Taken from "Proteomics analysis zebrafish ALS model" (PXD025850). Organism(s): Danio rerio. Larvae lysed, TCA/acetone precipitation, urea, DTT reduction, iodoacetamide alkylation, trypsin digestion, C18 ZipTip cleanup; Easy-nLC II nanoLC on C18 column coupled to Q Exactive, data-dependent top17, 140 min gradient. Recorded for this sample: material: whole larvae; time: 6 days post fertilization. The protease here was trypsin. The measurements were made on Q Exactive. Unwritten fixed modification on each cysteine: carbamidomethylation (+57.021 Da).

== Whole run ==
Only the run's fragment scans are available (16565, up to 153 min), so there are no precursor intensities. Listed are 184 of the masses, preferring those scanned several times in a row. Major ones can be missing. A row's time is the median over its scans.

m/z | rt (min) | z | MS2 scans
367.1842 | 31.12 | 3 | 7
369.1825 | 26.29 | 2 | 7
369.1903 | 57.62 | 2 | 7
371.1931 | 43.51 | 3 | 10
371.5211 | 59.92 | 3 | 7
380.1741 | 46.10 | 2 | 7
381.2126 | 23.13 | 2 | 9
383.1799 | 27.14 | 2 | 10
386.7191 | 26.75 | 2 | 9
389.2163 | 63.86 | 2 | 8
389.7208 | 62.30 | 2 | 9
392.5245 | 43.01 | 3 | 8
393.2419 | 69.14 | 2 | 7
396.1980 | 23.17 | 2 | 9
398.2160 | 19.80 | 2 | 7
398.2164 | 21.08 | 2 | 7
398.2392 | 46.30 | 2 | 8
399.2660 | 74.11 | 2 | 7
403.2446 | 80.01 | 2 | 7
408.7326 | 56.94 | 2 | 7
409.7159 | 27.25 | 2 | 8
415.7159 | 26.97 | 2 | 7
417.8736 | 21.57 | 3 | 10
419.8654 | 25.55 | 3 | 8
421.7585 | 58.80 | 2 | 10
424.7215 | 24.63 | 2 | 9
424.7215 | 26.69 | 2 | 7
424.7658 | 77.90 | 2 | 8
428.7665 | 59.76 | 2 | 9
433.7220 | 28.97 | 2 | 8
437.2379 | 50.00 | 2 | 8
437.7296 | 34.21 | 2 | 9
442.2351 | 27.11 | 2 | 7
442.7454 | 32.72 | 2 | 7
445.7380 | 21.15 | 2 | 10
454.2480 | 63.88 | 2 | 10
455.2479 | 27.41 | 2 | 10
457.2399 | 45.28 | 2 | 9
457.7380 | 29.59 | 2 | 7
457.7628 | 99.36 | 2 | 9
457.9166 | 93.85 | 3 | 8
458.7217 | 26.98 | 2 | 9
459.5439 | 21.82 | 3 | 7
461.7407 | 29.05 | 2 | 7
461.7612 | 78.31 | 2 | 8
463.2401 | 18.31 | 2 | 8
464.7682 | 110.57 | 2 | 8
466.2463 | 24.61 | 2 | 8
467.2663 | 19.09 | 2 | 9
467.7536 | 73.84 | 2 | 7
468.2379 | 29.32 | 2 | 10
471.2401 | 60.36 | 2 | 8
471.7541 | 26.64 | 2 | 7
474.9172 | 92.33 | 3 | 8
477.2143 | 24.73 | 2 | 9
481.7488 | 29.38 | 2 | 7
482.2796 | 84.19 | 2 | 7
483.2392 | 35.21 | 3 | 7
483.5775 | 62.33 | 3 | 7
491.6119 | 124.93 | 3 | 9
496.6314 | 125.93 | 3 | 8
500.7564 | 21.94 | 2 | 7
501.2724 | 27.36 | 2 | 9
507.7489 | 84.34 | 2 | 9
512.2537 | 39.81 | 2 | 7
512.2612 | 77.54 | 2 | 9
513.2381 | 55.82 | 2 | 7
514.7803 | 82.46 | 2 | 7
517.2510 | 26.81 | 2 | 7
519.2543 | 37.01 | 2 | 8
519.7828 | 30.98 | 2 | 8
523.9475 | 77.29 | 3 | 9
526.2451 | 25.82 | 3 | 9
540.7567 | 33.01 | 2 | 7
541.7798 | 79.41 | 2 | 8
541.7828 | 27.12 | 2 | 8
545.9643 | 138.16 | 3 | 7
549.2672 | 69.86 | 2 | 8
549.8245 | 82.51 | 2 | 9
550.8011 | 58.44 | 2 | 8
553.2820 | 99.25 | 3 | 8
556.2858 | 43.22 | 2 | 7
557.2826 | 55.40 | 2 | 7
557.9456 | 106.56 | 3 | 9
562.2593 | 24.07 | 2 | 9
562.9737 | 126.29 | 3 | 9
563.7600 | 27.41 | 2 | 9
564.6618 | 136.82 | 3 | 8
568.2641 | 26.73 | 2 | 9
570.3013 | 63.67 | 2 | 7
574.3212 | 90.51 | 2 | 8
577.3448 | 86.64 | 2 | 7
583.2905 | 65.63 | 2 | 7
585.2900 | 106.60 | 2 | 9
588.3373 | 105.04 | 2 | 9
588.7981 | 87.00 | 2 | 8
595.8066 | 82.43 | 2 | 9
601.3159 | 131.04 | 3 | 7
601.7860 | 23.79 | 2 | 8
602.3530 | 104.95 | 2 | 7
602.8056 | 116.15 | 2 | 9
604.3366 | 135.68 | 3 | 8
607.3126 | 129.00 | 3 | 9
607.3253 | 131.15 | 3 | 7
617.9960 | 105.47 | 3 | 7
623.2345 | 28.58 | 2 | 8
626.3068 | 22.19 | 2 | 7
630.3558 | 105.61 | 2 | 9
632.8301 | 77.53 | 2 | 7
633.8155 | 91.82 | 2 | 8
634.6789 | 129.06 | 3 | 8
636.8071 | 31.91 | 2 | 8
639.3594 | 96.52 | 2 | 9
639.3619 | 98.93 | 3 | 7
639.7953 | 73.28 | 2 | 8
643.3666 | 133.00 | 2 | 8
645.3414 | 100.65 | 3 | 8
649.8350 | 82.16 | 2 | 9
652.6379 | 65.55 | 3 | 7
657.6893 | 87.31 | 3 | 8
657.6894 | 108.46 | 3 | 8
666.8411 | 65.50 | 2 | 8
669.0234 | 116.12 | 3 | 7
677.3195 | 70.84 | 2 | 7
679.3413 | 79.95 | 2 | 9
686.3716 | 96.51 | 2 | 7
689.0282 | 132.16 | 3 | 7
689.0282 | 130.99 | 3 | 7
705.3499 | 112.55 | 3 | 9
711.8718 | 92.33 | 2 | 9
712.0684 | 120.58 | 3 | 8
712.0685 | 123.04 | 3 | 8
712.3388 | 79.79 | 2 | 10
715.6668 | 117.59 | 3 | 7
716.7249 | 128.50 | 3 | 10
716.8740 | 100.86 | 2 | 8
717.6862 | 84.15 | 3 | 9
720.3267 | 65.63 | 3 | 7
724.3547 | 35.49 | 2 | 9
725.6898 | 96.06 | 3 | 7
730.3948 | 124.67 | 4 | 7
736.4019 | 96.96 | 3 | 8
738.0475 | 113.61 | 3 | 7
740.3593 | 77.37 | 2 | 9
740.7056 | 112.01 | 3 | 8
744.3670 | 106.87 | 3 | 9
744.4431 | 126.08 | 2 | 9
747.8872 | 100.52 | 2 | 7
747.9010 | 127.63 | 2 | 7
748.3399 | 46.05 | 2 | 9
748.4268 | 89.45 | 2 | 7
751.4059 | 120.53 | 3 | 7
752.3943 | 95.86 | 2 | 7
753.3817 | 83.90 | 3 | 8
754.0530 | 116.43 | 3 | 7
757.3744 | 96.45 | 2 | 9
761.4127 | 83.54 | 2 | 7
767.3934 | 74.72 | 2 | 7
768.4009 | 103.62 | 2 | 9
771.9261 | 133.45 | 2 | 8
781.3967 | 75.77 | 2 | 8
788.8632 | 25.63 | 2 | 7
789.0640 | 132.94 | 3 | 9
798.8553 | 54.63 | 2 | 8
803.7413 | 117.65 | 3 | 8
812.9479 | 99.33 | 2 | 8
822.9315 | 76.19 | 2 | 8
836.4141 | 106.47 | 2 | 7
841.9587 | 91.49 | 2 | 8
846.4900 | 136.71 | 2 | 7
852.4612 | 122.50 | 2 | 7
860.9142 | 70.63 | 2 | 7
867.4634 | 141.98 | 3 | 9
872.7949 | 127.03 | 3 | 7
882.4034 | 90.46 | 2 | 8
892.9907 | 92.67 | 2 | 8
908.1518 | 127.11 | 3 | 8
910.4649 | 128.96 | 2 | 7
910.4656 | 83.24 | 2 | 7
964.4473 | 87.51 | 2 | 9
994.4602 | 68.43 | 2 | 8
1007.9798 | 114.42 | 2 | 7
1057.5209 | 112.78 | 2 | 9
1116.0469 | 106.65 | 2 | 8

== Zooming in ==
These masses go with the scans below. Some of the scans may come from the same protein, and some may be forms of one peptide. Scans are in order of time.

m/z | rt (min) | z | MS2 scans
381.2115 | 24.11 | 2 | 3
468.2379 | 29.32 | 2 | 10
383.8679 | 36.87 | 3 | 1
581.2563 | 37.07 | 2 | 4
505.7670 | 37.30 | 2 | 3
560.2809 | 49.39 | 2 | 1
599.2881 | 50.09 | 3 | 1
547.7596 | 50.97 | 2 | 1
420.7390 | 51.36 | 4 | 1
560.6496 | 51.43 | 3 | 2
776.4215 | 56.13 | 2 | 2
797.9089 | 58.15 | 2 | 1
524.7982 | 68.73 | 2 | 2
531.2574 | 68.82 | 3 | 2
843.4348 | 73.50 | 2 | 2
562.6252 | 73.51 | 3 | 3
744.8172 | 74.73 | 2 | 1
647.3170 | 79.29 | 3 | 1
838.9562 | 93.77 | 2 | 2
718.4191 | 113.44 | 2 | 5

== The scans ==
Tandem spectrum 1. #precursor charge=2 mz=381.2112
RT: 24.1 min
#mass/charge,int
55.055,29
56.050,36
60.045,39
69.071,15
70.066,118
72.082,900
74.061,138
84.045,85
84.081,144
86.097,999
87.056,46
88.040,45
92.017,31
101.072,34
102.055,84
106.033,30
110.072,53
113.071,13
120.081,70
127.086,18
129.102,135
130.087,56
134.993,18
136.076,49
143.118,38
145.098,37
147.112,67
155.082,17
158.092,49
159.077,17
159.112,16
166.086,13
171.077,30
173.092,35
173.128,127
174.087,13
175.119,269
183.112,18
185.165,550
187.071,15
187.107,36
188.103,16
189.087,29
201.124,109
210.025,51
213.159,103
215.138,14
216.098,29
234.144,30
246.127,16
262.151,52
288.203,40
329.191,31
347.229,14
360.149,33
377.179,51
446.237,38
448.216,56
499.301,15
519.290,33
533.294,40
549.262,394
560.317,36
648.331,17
Match: LVTASDR
How sure: moderate, 70%
Other possibilities: VITADSR (very weak, 5%)
Different peptides fit this precursor.
Protein: Titin isoform X4 (ttn.1, A0AC58GHI6), if the peptide is right
Peak annotations (best match): 60.045 Imm-S | 72.082 Imm-V | 74.061 Imm-T | 86.097 Imm-L/I | 88.040 Imm-D | 145.098 int(TA-CO) | 155.082 int(TA-H2O) | 158.092 y1-NH3 | 159.077 int(AS) | 173.092 int(TA) | 173.128 int(VT-CO) | 175.119 y1 | 183.112 int(VT-H2O) | 185.165 a2 | 201.124 int(VT) | 213.159 b2 | 216.098 y4-NH3++ | 360.149 y3-NH3 | 377.179 y3 | 448.216 y4 | 549.262 y5 | 648.331 y6

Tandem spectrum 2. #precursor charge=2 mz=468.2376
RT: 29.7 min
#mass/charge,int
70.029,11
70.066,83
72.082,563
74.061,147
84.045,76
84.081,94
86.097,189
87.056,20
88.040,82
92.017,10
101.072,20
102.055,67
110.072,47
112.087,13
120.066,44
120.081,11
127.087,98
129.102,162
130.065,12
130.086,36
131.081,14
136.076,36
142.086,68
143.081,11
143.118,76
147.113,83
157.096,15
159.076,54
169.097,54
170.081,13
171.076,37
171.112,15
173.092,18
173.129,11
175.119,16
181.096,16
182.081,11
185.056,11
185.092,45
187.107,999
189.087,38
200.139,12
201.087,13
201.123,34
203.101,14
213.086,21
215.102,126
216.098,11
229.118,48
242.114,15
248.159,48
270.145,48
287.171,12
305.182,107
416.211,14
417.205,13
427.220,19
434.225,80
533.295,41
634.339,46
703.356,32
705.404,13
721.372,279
Match: DVSTVEGTK
How sure: very strong, 99%
Other possibilities: n/a
Protein: Titin isoform X4 (ttn.1, A0AC58GHI6)
Peak annotations: 72.082 Imm-V | 74.061 Imm-T | 84.045 Imm-E-H2O | 84.081 Imm-K-NH3 | 88.040 a1 | 102.055 Imm-E | 129.102 y1-H2O | 130.086 y1-NH3 | 131.081 int(GT-CO) | 147.113 y1 | 159.076 int(GT) | 171.076 int(ST-H2O) | 173.129 int(TV-CO) | 187.107 a2 | 189.087 int(ST) | 201.123 int(TV) | 215.102 b2 | 229.118 int(VE) | 248.159 y2 | 287.171 y3-H2O | 305.182 y3 | 416.211 y4-H2O | 434.225 y4 | 533.295 y5 | 634.339 y6 | 703.356 y7-H2O | 721.372 y7

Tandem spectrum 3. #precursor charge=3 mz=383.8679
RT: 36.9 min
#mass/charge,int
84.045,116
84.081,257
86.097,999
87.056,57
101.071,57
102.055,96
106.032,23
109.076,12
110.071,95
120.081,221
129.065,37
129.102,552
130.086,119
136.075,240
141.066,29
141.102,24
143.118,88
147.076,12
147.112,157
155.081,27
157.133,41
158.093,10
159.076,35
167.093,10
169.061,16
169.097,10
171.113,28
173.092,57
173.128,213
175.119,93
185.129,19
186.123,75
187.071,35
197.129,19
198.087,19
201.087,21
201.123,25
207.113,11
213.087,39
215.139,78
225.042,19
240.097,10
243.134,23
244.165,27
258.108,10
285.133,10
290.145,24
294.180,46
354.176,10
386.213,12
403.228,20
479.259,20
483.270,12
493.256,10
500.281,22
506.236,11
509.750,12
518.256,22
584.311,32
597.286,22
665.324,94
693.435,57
Match: IEGGKGEANFK
How sure: very strong, 99%
Other possibilities: n/a
Protein: Titin isoform X4 (ttn.1, A0AC58GHI6)
Peak annotations: 84.045 Imm-E-H2O | 84.081 Imm-K-NH3 | 86.097 Imm-L/I | 87.056 Imm-N | 102.055 Imm-E | 120.081 Imm-F | 129.102 y1-H2O | 130.086 y1-NH3 | 147.112 y1 | 215.139 a2 | 240.097 int(GEA-H2O) | 243.134 b2 | 258.108 int(GEA) | 294.180 y2 | 479.259 y4 | 509.750 y10-H2O++ | 665.324 y6

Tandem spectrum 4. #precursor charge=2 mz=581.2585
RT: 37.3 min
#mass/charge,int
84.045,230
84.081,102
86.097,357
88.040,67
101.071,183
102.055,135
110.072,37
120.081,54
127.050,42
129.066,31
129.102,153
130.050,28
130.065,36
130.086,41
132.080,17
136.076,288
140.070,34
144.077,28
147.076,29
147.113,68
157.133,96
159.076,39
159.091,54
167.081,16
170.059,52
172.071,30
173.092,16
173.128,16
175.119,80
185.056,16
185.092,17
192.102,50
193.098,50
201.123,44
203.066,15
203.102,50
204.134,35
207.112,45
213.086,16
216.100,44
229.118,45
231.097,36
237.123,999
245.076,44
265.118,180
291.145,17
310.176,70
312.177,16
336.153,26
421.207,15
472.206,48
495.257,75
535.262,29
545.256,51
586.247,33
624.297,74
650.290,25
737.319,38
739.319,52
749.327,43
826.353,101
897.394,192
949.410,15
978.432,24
Match: TYASDEGQYK
How sure: very strong, 99%
Other possibilities: n/a
Protein: Titin isoform X4 (ttn.1, A0AC58GHI6)
Peak annotations: 84.045 Imm-E-H2O | 84.081 Imm-K-NH3 | 88.040 Imm-D | 101.071 Imm-Q | 102.055 Imm-E | 129.102 y1-H2O | 130.086 y1-NH3 | 136.076 Imm-Y | 147.113 y1 | 159.076 int(AS) | 185.056 int(SD-H2O) | 203.066 int(SD) | 237.123 a2 | 245.076 int(DE) | 265.118 b2 | 310.176 y2 | 336.153 b3 | 421.207 y3-NH3 | 495.257 y4 | 624.297 y5 | 739.319 y6 | 826.353 y7 | 897.394 y8

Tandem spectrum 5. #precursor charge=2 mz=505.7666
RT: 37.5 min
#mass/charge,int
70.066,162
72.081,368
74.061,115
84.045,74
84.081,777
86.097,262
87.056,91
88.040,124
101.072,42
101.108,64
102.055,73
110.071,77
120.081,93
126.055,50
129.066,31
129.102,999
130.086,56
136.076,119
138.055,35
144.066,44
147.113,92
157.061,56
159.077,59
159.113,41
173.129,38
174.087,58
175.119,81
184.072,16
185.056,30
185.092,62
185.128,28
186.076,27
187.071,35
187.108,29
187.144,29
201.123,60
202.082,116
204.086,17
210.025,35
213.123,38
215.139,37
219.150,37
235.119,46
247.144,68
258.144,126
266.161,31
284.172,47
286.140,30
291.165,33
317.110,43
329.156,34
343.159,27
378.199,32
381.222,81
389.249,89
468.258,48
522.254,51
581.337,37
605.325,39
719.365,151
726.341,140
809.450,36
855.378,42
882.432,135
Match: NSDIISPHK
How sure: very strong, 99%
Other possibilities: n/a
Protein: Titin isoform X4 (ttn.1, A0AC58GHI6)
Peak annotations: 70.066 Imm-P | 84.081 Imm-K-NH3 | 86.097 Imm-L/I | 87.056 a1 | 88.040 Imm-D | 101.108 Imm-K | 110.071 Imm-H | 129.102 y1-H2O | 130.086 y1-NH3 | 147.113 y1 | 174.087 a2 | 184.072 b2-H2O | 185.056 b2-NH3 | 202.082 b2 | 266.161 y2-H2O | 284.172 y2 | 317.110 b3 | 381.222 y3 | 468.258 y4 | 581.337 y5 | 809.450 y7

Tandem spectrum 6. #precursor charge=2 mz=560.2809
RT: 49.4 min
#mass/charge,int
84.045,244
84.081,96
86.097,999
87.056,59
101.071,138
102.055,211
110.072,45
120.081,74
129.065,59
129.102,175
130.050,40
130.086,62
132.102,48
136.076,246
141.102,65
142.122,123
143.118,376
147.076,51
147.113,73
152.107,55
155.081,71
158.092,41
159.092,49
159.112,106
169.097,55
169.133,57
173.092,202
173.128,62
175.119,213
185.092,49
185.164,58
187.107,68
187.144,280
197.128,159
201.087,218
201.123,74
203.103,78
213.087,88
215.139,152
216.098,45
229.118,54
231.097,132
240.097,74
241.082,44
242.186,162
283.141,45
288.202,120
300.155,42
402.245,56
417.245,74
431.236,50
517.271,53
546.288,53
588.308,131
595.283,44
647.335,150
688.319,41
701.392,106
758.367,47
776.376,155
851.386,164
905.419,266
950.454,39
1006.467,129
Match: LTEETEELR
How sure: very strong, 99%
Other possibilities: n/a
Protein: Titin isoform X4 (ttn.1, A0AC58GHI6)
Peak annotations: 84.045 Imm-E-H2O | 86.097 Imm-L/I | 102.055 Imm-E | 158.092 y1-NH3 | 175.119 y1 | 187.144 a2 | 197.128 b2-H2O | 215.139 b2 | 288.202 y2 | 417.245 y3 | 546.288 y4 | 647.335 y5 | 758.367 y6-H2O | 776.376 y6 | 905.419 y7 | 1006.467 y8

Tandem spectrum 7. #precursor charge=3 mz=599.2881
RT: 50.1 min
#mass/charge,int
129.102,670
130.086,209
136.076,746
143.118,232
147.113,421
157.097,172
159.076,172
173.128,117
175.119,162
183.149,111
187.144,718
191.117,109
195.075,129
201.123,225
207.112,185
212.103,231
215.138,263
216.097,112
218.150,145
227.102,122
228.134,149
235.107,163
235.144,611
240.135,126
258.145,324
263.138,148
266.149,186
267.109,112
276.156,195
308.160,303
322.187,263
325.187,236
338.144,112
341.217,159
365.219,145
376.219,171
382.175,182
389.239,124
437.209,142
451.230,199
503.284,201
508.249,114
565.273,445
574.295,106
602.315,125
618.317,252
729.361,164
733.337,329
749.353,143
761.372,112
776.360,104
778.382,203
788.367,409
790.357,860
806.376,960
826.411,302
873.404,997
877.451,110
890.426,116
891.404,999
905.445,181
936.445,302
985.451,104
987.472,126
Match: IAHEGGPSGVTGDDNLEK
How sure: very strong, 99%
Other possibilities: n/a
Protein: Titin isoform X4 (ttn.1, A0AC58GHI6)
Peak annotations: 129.102 y1-H2O | 130.086 y1-NH3 | 147.113 y1 | 157.097 int(GV) | 159.076 int(TG) | 173.128 int(VT-CO) | 201.123 int(VT) | 212.103 int(GGP) | 228.134 int(NL) | 258.145 y2-H2O | 267.109 int(HE) | 276.156 y2 | 322.187 b3 | 338.144 int(AHE) | 389.239 y3 | 451.230 b4 | 503.284 y4 | 508.249 b5 | 565.273 b6 | 618.317 y5 | 733.337 y6 | 749.353 b8 | 778.382 a9 | 788.367 b9-H2O | 790.357 y7 | 806.376 b9 | 873.404 y8-H2O | 877.451 a10 | 891.404 y8 | 905.445 b10

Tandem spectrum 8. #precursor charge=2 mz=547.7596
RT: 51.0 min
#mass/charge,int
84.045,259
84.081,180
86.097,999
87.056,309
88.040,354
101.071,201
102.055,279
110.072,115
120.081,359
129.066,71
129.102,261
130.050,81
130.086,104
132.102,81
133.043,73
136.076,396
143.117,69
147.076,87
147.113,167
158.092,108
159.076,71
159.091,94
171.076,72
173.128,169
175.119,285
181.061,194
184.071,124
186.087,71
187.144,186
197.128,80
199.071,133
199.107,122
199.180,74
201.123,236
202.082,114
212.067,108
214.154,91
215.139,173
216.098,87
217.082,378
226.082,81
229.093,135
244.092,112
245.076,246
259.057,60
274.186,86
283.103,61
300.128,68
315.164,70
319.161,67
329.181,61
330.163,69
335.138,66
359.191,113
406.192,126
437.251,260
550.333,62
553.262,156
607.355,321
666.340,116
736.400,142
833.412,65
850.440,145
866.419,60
Match: NNAEIFSGDK
How sure: very strong, 99%
Other possibilities: n/a
Protein: Titin isoform X4 (ttn.1, A0AC58GHI6)
Peak annotations: 84.045 Imm-E-H2O | 84.081 Imm-K-NH3 | 86.097 Imm-L/I | 87.056 a1 | 88.040 Imm-D | 102.055 Imm-E | 120.081 Imm-F | 129.102 y1-H2O | 130.086 y1-NH3 | 147.113 y1 | 212.067 b2-NH3 | 229.093 b2 | 283.103 b3-NH3 | 300.128 b3 | 319.161 y3 | 406.192 y4 | 553.262 y5 | 666.340 y6 | 866.419 y8

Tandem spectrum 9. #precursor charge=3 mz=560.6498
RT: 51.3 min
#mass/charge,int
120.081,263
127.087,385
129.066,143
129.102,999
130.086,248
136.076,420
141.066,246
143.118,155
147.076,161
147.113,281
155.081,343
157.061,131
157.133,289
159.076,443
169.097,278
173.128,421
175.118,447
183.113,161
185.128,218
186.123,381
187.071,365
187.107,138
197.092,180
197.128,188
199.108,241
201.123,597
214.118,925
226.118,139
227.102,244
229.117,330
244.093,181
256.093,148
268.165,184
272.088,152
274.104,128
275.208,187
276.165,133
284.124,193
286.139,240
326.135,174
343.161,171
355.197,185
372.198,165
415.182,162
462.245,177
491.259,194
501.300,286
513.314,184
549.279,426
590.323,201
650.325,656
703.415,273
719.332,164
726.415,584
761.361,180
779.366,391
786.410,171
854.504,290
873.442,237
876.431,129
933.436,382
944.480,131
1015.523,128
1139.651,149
Match: VNVEVDAVKPQPEKK
How sure: very strong, 98%
Other possibilities: n/a
Protein: Titin isoform X4 (ttn.1, A0AC58GHI6)
Peak annotations: 129.102 y1-H2O | 130.086 y1-NH3 | 147.113 y1 | 186.123 a2 | 197.092 b2-NH3 | 214.118 b2 | 275.208 y2 | 286.139 int(VDA) | 343.161 int(NVE) | 355.197 y6-NH3++ | 415.182 int(EVDA) | 501.300 y4 | 590.323 b11++ | 726.415 y6 | 854.504 y7 | 1139.651 y10

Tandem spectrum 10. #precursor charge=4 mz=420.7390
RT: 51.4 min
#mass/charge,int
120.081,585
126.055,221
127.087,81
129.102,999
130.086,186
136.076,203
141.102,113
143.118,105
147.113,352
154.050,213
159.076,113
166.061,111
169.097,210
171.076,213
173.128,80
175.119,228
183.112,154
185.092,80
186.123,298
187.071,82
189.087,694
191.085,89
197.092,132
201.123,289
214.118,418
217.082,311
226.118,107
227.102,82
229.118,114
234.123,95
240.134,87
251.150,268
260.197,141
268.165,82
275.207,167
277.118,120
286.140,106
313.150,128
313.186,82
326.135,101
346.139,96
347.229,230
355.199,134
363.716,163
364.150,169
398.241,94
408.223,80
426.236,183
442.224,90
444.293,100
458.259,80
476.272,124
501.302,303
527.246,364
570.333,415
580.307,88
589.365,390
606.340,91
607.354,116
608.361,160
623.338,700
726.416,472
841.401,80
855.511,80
Same neutral mass as scan 9, in a different charge state and at about the same time. The peaks in common include scan 9's b2, y1, y2, y4 and y6.
Match: VNVEVDAVKPQPEKK
How sure: very strong, 99%
Other possibilities: n/a
Protein: Titin isoform X4 (ttn.1, A0AC58GHI6)
Peak annotations: 129.102 y1-H2O | 130.086 y1-NH3 | 147.113 y1 | 186.123 a2 | 197.092 b2-NH3 | 214.118 b2 | 275.207 y2 | 286.140 int(VDA) | 313.186 b3 | 355.199 y6-NH3++ | 363.716 y6++ | 442.224 b4 | 501.302 y4 | 570.333 y10++ | 580.307 int(PQPEK) | 726.416 y6

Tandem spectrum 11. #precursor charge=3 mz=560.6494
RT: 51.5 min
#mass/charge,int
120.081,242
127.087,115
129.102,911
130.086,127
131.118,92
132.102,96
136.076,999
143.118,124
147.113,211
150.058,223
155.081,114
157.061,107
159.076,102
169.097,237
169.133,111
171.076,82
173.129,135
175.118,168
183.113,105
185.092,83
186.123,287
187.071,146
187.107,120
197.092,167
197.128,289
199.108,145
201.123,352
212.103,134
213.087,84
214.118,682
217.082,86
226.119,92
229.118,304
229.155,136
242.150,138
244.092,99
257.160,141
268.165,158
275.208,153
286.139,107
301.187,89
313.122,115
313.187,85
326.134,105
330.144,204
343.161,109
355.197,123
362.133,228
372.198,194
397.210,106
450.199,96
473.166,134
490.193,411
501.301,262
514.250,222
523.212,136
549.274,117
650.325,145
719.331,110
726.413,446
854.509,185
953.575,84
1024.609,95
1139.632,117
The same neutral mass as scan 10, at another charge and at about the same time. The peaks in common include that scan's b2, b3, y1, y2, y4 and y6.
Match: VNVEVDAVKPQPEKK
How sure: very strong, 99%
Other possibilities: n/a
Protein: Titin isoform X4 (ttn.1, A0AC58GHI6)
Peak annotations: 129.102 y1-H2O | 130.086 y1-NH3 | 147.113 y1 | 186.123 a2 | 197.092 b2-NH3 | 214.118 b2 | 242.150 y4-H2O++ | 275.208 y2 | 286.139 int(VDA) | 313.187 b3 | 343.161 int(NVE) | 355.197 y6-NH3++ | 501.301 y4 | 726.413 y6 | 854.509 y7 | 953.575 y8 | 1024.609 y9 | 1139.632 y10

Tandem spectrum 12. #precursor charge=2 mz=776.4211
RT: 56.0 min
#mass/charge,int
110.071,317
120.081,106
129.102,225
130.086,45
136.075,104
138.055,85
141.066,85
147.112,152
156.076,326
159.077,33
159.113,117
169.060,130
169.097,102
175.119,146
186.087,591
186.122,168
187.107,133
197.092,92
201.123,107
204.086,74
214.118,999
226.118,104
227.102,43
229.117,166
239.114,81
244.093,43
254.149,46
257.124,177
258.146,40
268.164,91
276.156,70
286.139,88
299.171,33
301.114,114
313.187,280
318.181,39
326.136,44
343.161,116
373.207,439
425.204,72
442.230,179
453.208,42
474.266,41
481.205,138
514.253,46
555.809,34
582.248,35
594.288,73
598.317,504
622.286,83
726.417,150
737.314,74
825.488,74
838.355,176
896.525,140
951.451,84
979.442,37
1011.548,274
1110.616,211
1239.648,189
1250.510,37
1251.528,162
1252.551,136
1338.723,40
Against scan 11, this peptide measures about 128.10 Da lighter. Shared peaks include scan 11's b2, b3 and y1. Moved by the same mass: scan 11's y4 to 373.207 (y3 here), y6 to 598.317 (y5 here), y7 to 726.417 (y6 here), y8 to 825.488 (y7 here), y9 to 896.525 (y8 here).
Match: VNVEVDAVKPQPEK
How sure: very strong, 99%
Other possibilities: n/a
Protein: Titin isoform X4 (ttn.1, A0AC58GHI6)
Peak annotations: 129.102 y1-H2O | 130.086 y1-NH3 | 147.112 y1 | 186.122 a2 | 197.092 b2-NH3 | 201.123 int(VE-CO) | 214.118 b2 | 226.118 int(PQ) | 227.102 int(PE) | 229.117 int(VE) | 258.146 y2-H2O | 276.156 y2 | 286.139 int(VDA) | 313.187 b3 | 343.161 int(NVE) | 373.207 y3 | 425.204 b4-NH3 | 442.230 b4 | 555.809 y10++ | 598.317 y5 | 726.417 y6 | 825.488 y7 | 896.525 y8 | 1011.548 y9 | 1110.616 y10 | 1239.648 y11 | 1338.723 y12

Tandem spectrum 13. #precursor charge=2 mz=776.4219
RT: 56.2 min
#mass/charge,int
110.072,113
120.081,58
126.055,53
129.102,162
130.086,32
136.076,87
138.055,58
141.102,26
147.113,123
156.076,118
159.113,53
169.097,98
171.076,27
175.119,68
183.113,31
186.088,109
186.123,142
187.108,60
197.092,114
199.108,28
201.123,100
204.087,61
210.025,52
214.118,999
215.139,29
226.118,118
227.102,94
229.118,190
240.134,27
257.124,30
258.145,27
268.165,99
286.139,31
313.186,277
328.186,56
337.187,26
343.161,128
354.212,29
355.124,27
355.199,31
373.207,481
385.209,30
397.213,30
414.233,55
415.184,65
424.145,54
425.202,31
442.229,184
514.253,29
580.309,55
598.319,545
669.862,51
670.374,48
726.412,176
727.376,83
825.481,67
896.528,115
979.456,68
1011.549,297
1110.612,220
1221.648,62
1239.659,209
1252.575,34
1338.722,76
The same precursor as scan 12 and at about the same time. Recurring here: that scan's y3, y5, y6, y7, y9, y10, y11 and y12.
Match: VNVEVDAVKPQPEK
How sure: very strong, 99%
Other possibilities: n/a
Protein: Titin isoform X4 (ttn.1, A0AC58GHI6)
Peak annotations: 129.102 y1-H2O | 130.086 y1-NH3 | 147.113 y1 | 186.123 a2 | 197.092 b2-NH3 | 199.108 int(PE-CO) | 201.123 int(VE-CO) | 214.118 b2 | 226.118 int(PQ) | 227.102 int(PE) | 229.118 int(VE) | 258.145 y2-H2O | 286.139 int(VDA) | 313.186 b3 | 328.186 int(VEV) | 343.161 int(NVE) | 354.212 int(KPQ) | 355.199 y3-H2O | 373.207 y3 | 385.209 int(VDAV) | 414.233 a4 | 415.184 int(EVDA) | 425.202 b4-NH3 | 442.229 b4 | 580.309 y5-H2O | 598.319 y5 | 669.862 y12++ | 726.412 y6 | 825.481 y7 | 1011.549 y9 | 1110.612 y10 | 1221.648 y11-H2O | 1239.659 y11 | 1338.722 y12

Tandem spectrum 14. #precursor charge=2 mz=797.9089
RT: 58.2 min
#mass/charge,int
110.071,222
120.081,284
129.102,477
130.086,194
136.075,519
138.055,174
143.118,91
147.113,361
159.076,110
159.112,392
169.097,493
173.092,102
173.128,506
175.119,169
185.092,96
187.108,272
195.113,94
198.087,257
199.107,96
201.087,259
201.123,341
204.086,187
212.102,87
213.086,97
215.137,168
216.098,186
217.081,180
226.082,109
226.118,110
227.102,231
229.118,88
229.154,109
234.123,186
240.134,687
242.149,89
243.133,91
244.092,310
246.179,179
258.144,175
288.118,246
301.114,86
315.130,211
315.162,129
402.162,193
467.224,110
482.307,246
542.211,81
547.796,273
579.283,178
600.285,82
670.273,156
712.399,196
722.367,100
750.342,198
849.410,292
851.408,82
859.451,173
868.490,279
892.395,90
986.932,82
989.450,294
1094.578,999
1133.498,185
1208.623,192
Match: VSAENPEGVTEHVVK
How sure: very strong, 99%
Other possibilities: n/a
Protein: Titin isoform X4 (ttn.1, A0AC58GHI6)
Peak annotations: 110.071 Imm-H | 129.102 y1-H2O | 130.086 y1-NH3 | 147.113 y1 | 159.112 a2 | 169.097 b2-H2O | 187.108 b2 | 229.154 y2-NH3 | 240.134 b3-H2O | 246.179 y2 | 258.144 b3 | 288.118 int(SAE) | 315.130 int(AEN) | 402.162 int(SAEN) | 467.224 int(VTEH) | 482.307 y4 | 547.796 y10++ | 712.399 y6 | 868.490 y8 | 1094.578 y10 | 1208.623 y11

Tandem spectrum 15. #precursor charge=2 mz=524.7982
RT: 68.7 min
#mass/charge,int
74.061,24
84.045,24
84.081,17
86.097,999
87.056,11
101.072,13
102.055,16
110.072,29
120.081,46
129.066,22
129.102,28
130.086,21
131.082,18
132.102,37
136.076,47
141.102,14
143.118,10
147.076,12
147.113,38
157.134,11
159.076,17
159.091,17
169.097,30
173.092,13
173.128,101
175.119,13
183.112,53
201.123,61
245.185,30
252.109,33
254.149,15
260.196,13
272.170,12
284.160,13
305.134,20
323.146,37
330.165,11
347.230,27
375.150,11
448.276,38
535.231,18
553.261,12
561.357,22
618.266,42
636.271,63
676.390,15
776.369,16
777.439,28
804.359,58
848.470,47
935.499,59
Match: ISATDITSIK
How sure: very strong, 99%
Other possibilities: n/a
Protein: Titin isoform X4 (ttn.1, A0AC58GHI6)
Peak annotations: 74.061 Imm-T | 84.081 Imm-K-NH3 | 86.097 Imm-L/I | 129.102 y1-H2O | 130.086 y1-NH3 | 131.082 int(SA-CO) | 147.113 y1 | 159.076 int(SA) | 173.092 int(AT) | 173.128 a2 | 183.112 b2-H2O | 201.123 b2 | 254.149 b3-H2O | 260.196 y2 | 330.165 int(TDI) | 347.230 y3 | 375.150 int(SATD) | 448.276 y4 | 561.357 y5 | 676.390 y6 | 777.439 y7 | 848.470 y8 | 935.499 y9

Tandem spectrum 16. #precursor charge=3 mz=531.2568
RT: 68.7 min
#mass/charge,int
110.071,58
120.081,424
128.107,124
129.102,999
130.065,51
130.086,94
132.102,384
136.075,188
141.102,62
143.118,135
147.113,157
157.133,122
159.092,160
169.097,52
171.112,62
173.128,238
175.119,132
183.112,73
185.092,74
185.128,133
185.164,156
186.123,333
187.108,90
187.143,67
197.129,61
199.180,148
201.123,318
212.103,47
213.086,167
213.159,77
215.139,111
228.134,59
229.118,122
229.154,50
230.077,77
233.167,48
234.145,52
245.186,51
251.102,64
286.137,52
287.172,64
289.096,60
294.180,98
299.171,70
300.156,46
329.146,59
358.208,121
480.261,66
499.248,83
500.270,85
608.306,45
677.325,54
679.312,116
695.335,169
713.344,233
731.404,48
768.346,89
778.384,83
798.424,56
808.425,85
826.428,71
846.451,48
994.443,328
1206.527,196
Match: VTGKPDPECQWFK
How sure: very strong, 99%
Other possibilities: n/a
Protein: Titin isoform X4 (ttn.1, A0AC58GHI6)
Peak annotations: 120.081 Imm-F | 129.102 y1-H2O | 130.086 y1-NH3 | 147.113 y1 | 159.092 Imm-W | 173.128 a2 | 183.112 b2-H2O | 201.123 b2 | 287.172 int(TGK) | 294.180 y2 | 480.261 y3 | 768.346 y5 | 994.443 y7 | 1206.527 y9

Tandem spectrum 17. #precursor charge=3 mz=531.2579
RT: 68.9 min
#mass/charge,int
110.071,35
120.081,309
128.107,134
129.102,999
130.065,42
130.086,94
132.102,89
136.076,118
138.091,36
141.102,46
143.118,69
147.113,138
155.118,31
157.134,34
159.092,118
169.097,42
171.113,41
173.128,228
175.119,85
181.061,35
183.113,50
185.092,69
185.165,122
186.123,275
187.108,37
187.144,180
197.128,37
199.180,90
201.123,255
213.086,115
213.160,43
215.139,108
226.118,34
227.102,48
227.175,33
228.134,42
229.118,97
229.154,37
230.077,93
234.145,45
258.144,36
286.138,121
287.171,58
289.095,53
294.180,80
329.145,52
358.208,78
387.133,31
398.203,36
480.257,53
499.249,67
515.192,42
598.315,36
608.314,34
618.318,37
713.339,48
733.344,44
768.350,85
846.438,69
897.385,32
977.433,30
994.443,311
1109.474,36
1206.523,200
Same precursor as scan 16 and at about the same time. Shared peaks include that scan's b2, y1, y2, y3, y5, y7 and y9.
Match: VTGKPDPECQWFK
How sure: very strong, 99%
Other possibilities: n/a
Protein: Titin isoform X4 (ttn.1, A0AC58GHI6)
Peak annotations: 120.081 Imm-F | 129.102 y1-H2O | 130.086 y1-NH3 | 147.113 y1 | 159.092 Imm-W | 173.128 a2 | 183.113 b2-H2O | 201.123 b2 | 258.144 b3 | 287.171 int(TGK) | 294.180 y2 | 387.133 int(PEC) | 398.203 int(GKPD) | 480.257 y3 | 515.192 int(PECQ) | 598.315 b6 | 608.314 y4 | 768.350 y5 | 897.385 y6 | 994.443 y7 | 1109.474 y8 | 1206.523 y9

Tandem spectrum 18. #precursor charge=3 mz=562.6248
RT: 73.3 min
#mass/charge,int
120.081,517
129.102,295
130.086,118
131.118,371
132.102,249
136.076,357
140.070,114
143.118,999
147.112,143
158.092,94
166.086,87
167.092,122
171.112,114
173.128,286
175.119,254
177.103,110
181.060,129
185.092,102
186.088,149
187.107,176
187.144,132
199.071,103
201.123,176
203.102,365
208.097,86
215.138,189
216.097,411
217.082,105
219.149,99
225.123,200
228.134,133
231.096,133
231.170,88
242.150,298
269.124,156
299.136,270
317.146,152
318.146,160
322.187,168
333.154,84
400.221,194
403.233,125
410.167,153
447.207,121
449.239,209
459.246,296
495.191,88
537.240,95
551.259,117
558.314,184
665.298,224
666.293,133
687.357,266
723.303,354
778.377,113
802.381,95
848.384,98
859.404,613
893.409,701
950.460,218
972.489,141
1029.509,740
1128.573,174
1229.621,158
Match: IQSQTVGLGDEVHFR
How sure: very strong, 99%
Other possibilities: n/a
Protein: Titin isoform X4 (ttn.1, A0AC58GHI6)
Peak annotations: 120.081 Imm-F | 158.092 y1-NH3 | 175.119 y1 | 225.123 b2-NH3 | 228.134 int(GLG) | 242.150 b2 | 299.136 int(SQT-H2O) | 317.146 int(SQT) | 322.187 y2 | 459.246 y3 | 558.314 y4 | 687.357 y5 | 778.377 y14-NH3++ | 802.381 y6 | 859.404 y7 | 972.489 y8 | 1029.509 y9 | 1229.621 y11

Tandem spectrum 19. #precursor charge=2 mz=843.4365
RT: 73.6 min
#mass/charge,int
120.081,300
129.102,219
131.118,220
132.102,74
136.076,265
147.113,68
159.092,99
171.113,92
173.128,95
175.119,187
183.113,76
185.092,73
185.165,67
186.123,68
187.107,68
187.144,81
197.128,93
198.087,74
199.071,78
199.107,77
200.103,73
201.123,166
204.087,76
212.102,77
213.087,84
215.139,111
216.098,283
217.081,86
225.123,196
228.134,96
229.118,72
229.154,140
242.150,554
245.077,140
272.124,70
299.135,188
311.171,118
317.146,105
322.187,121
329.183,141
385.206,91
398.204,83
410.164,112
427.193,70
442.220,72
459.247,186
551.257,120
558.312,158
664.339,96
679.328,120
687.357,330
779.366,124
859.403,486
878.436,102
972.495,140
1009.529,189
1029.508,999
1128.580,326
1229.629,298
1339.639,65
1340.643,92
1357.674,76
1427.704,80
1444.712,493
Same neutral mass as scan 18, in a different charge state and at about the same time. The peaks in common include scan 18's y2, y3, y4, y5, y7, y8, y9 and y11.
Match: IQSQTVGLGDEVHFR
How sure: very strong, 99%
Other possibilities: n/a
Protein: Titin isoform X4 (ttn.1, A0AC58GHI6)
Peak annotations: 120.081 Imm-F | 171.113 int(GL) | 173.128 int(TV-CO) | 175.119 y1 | 183.113 int(TV-H2O) | 198.087 int(QS-H2O) | 201.123 int(TV) | 216.098 int(QS) | 217.081 int(DE-CO) | 225.123 b2-NH3 | 228.134 int(GLG) | 229.118 int(EV) | 242.150 b2 | 245.077 int(DE) | 299.135 int(SQT-H2O) | 311.171 b3-H2O | 317.146 int(SQT) | 322.187 y2 | 329.183 b3 | 442.220 y3-NH3 | 459.247 y3 | 558.312 y4 | 687.357 y5 | 859.403 y7 | 972.495 y8 | 1029.508 y9 | 1128.580 y10 | 1229.629 y11 | 1340.643 y12-NH3 | 1357.674 y12 | 1427.704 y13-NH3 | 1444.712 y13

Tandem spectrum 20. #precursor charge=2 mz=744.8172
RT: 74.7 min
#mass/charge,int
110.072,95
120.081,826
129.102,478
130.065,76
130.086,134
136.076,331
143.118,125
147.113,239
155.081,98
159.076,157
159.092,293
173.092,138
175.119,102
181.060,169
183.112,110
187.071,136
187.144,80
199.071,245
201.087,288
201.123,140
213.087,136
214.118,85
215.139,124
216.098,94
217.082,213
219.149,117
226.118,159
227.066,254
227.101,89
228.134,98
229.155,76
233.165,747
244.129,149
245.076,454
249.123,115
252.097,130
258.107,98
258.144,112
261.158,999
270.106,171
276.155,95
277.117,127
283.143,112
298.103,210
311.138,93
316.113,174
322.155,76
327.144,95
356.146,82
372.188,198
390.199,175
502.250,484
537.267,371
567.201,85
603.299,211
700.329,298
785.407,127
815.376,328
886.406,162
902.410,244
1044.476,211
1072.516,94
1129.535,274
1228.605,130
Match: EDAEGTWYFENK
How sure: very strong, 99%
Other possibilities: n/a
Protein: Titin isoform X4 (ttn.1, A0AC58GHI6)
Peak annotations: 120.081 Imm-F | 129.102 y1-H2O | 130.086 y1-NH3 | 136.076 Imm-Y | 147.113 y1 | 159.076 int(GT) | 159.092 Imm-W | 173.092 int(AE-CO) | 187.071 int(DA) | 201.087 int(AE) | 217.082 a2 | 227.066 b2-H2O | 244.129 y2-NH3 | 245.076 b2 | 249.123 int(FE-CO) | 258.107 int(AEG) | 261.158 y2 | 277.117 int(FE) | 283.143 int(YF-CO) | 298.103 b3-H2O | 311.138 int(YF) | 316.113 b3 | 372.188 y3-H2O | 390.199 y3 | 537.267 y4 | 700.329 y5 | 886.406 y6 | 1044.476 y8
Probable co-eluting peptide: IFVGGLSPDTPEEK (2+), giving 276.155 y2 | 502.250 y4 | 603.299 y5 | 815.376 y7 | 902.410 y8 | 1072.516 y10 | 1129.535 y11 | 1228.605 y12

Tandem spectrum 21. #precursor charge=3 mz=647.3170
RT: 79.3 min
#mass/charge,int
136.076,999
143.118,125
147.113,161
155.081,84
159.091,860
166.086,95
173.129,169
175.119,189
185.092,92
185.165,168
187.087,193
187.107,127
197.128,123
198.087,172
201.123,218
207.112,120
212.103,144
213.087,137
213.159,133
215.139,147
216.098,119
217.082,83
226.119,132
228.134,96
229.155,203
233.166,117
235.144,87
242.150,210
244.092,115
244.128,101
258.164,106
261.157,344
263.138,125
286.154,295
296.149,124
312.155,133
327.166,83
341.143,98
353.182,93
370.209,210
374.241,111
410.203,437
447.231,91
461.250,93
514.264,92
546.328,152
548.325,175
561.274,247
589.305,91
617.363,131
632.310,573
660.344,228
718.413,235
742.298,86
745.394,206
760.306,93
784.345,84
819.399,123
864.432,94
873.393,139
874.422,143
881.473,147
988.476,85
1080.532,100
Match: IPSSAGSDSAWYTATAINK
How sure: strong, 90%
Other possibilities: n/a
Protein: Titin isoform X4 (ttn.1, A0AC58GHI6)
Peak annotations: 136.076 Imm-Y | 147.113 y1 | 159.091 Imm-W | 198.087 int(SAG-H2O) | 216.098 int(SAG) | 244.128 y2-NH3 | 261.157 y2 | 374.241 y3 | 546.328 y5 | 617.363 y6 | 718.413 y7 | 784.345 b9-H2O | 873.393 b10 | 881.473 y8
Probable co-eluting peptide: VWLDPNETNEIANANSR (3+), giving 175.119 y1 | 286.154 b2 | 447.231 y4 | 514.264 b4 | 561.274 y5 | 632.310 y6 | 745.394 y7

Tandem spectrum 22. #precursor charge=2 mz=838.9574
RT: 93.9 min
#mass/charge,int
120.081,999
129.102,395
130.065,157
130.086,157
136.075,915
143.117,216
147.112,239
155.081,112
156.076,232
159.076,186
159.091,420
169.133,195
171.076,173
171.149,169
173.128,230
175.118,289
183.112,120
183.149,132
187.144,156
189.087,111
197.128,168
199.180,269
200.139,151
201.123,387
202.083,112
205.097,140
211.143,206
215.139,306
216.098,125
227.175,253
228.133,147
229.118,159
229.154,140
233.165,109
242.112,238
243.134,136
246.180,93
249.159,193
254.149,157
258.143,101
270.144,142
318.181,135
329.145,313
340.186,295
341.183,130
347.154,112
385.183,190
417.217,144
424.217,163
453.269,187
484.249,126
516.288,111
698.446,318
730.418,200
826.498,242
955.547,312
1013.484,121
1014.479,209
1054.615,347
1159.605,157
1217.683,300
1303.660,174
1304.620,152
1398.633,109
Match: TSASLYVEGAPLEIVK
How sure: very strong, 99%
Other possibilities: n/a
Protein: Titin isoform X4 (ttn.1, A0AC58GHI6)
Peak annotations: 129.102 y1-H2O | 130.086 y1-NH3 | 136.075 Imm-Y | 147.112 y1 | 171.076 b2-H2O | 189.087 b2 | 229.154 y2-NH3 | 242.112 b3-H2O | 246.180 y2 | 329.145 b4-H2O | 340.186 int(PLE) | 347.154 b4 | 453.269 int(PLEI) | 698.446 y6 | 826.498 y8 | 955.547 y9 | 1054.615 y10 | 1217.683 y11

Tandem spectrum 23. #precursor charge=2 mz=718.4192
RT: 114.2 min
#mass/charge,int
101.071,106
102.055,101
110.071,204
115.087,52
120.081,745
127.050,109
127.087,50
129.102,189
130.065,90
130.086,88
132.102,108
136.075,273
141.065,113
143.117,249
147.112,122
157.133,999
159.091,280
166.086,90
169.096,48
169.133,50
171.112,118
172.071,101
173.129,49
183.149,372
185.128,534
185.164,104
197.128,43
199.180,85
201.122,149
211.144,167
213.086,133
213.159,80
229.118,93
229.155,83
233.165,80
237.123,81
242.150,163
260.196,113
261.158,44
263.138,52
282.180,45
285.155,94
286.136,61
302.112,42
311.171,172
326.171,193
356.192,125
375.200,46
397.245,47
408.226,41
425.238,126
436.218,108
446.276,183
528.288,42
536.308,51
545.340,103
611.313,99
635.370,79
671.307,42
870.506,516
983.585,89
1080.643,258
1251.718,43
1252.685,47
Match: AIGNPLPDIVWLK
How sure: very strong, 99%
Other possibilities: n/a
Protein: Titin isoform X4 (ttn.1, A0AC58GHI6)
Peak annotations: 129.102 y1-H2O | 130.086 y1-NH3 | 147.112 y1 | 157.133 a2 | 159.091 Imm-W | 185.128 b2 | 242.150 b3 | 260.196 y2 | 285.155 int(IGN) | 326.171 int(LPD) | 356.192 b4 | 425.238 int(PDIV) | 436.218 b5-NH3 | 446.276 y3 | 536.308 int(PLPDI) | 545.340 y4 | 611.313 int(PDIVW) | 635.370 int(PLPDIV) | 870.506 y7 | 983.585 y8 | 1080.643 y9 | 1251.718 y11

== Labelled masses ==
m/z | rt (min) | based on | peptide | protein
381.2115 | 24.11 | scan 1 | LVTASDR (uncertain) | ttn.1, if the peptide is right
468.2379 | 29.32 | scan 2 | DVSTVEGTK | ttn.1
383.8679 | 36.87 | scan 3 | IEGGKGEANFK | ttn.1
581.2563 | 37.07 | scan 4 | TYASDEGQYK | ttn.1
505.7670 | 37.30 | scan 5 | NSDIISPHK | ttn.1
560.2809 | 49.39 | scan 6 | LTEETEELR | ttn.1
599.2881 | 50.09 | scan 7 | IAHEGGPSGVTGDDNLEK | ttn.1
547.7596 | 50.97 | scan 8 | NNAEIFSGDK | ttn.1
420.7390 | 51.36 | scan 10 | VNVEVDAVKPQPEKK | ttn.1
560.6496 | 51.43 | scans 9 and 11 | VNVEVDAVKPQPEKK | ttn.1
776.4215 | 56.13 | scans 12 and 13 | VNVEVDAVKPQPEK | ttn.1
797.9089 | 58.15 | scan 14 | VSAENPEGVTEHVVK | ttn.1
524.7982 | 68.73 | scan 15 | ISATDITSIK | ttn.1
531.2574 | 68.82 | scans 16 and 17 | VTGKPDPECQWFK | ttn.1
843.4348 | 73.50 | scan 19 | IQSQTVGLGDEVHFR | ttn.1
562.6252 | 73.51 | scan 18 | IQSQTVGLGDEVHFR | ttn.1
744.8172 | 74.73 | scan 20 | EDAEGTWYFENK | ttn.1
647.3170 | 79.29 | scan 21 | IPSSAGSDSAWYTATAINK | ttn.1
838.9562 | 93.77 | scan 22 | TSASLYVEGAPLEIVK | ttn.1
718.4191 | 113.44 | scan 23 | AIGNPLPDIVWLK | ttn.1

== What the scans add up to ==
- Scans 2, 3, 4, 5, 6, 7, 8, 9, 10, 11, 12, 13, 14, 15, 16, 17, 18, 19, 20, 21, 22 and 23: 17 peptides of Titin isoform X4 (ttn.1, A0AC58GHI6). These scans cover residues 1004-1025, 1031-1060, 1070-1084, 1246-1263, 1337-1351, 1418-1426, 1512-1526, 1529-1541, 1638-1647, 1684-1699, 1721-1732, 1881-1889, 1896-1905 and 1935-1944 of its 27519 residues. Scan 1 may belong here too.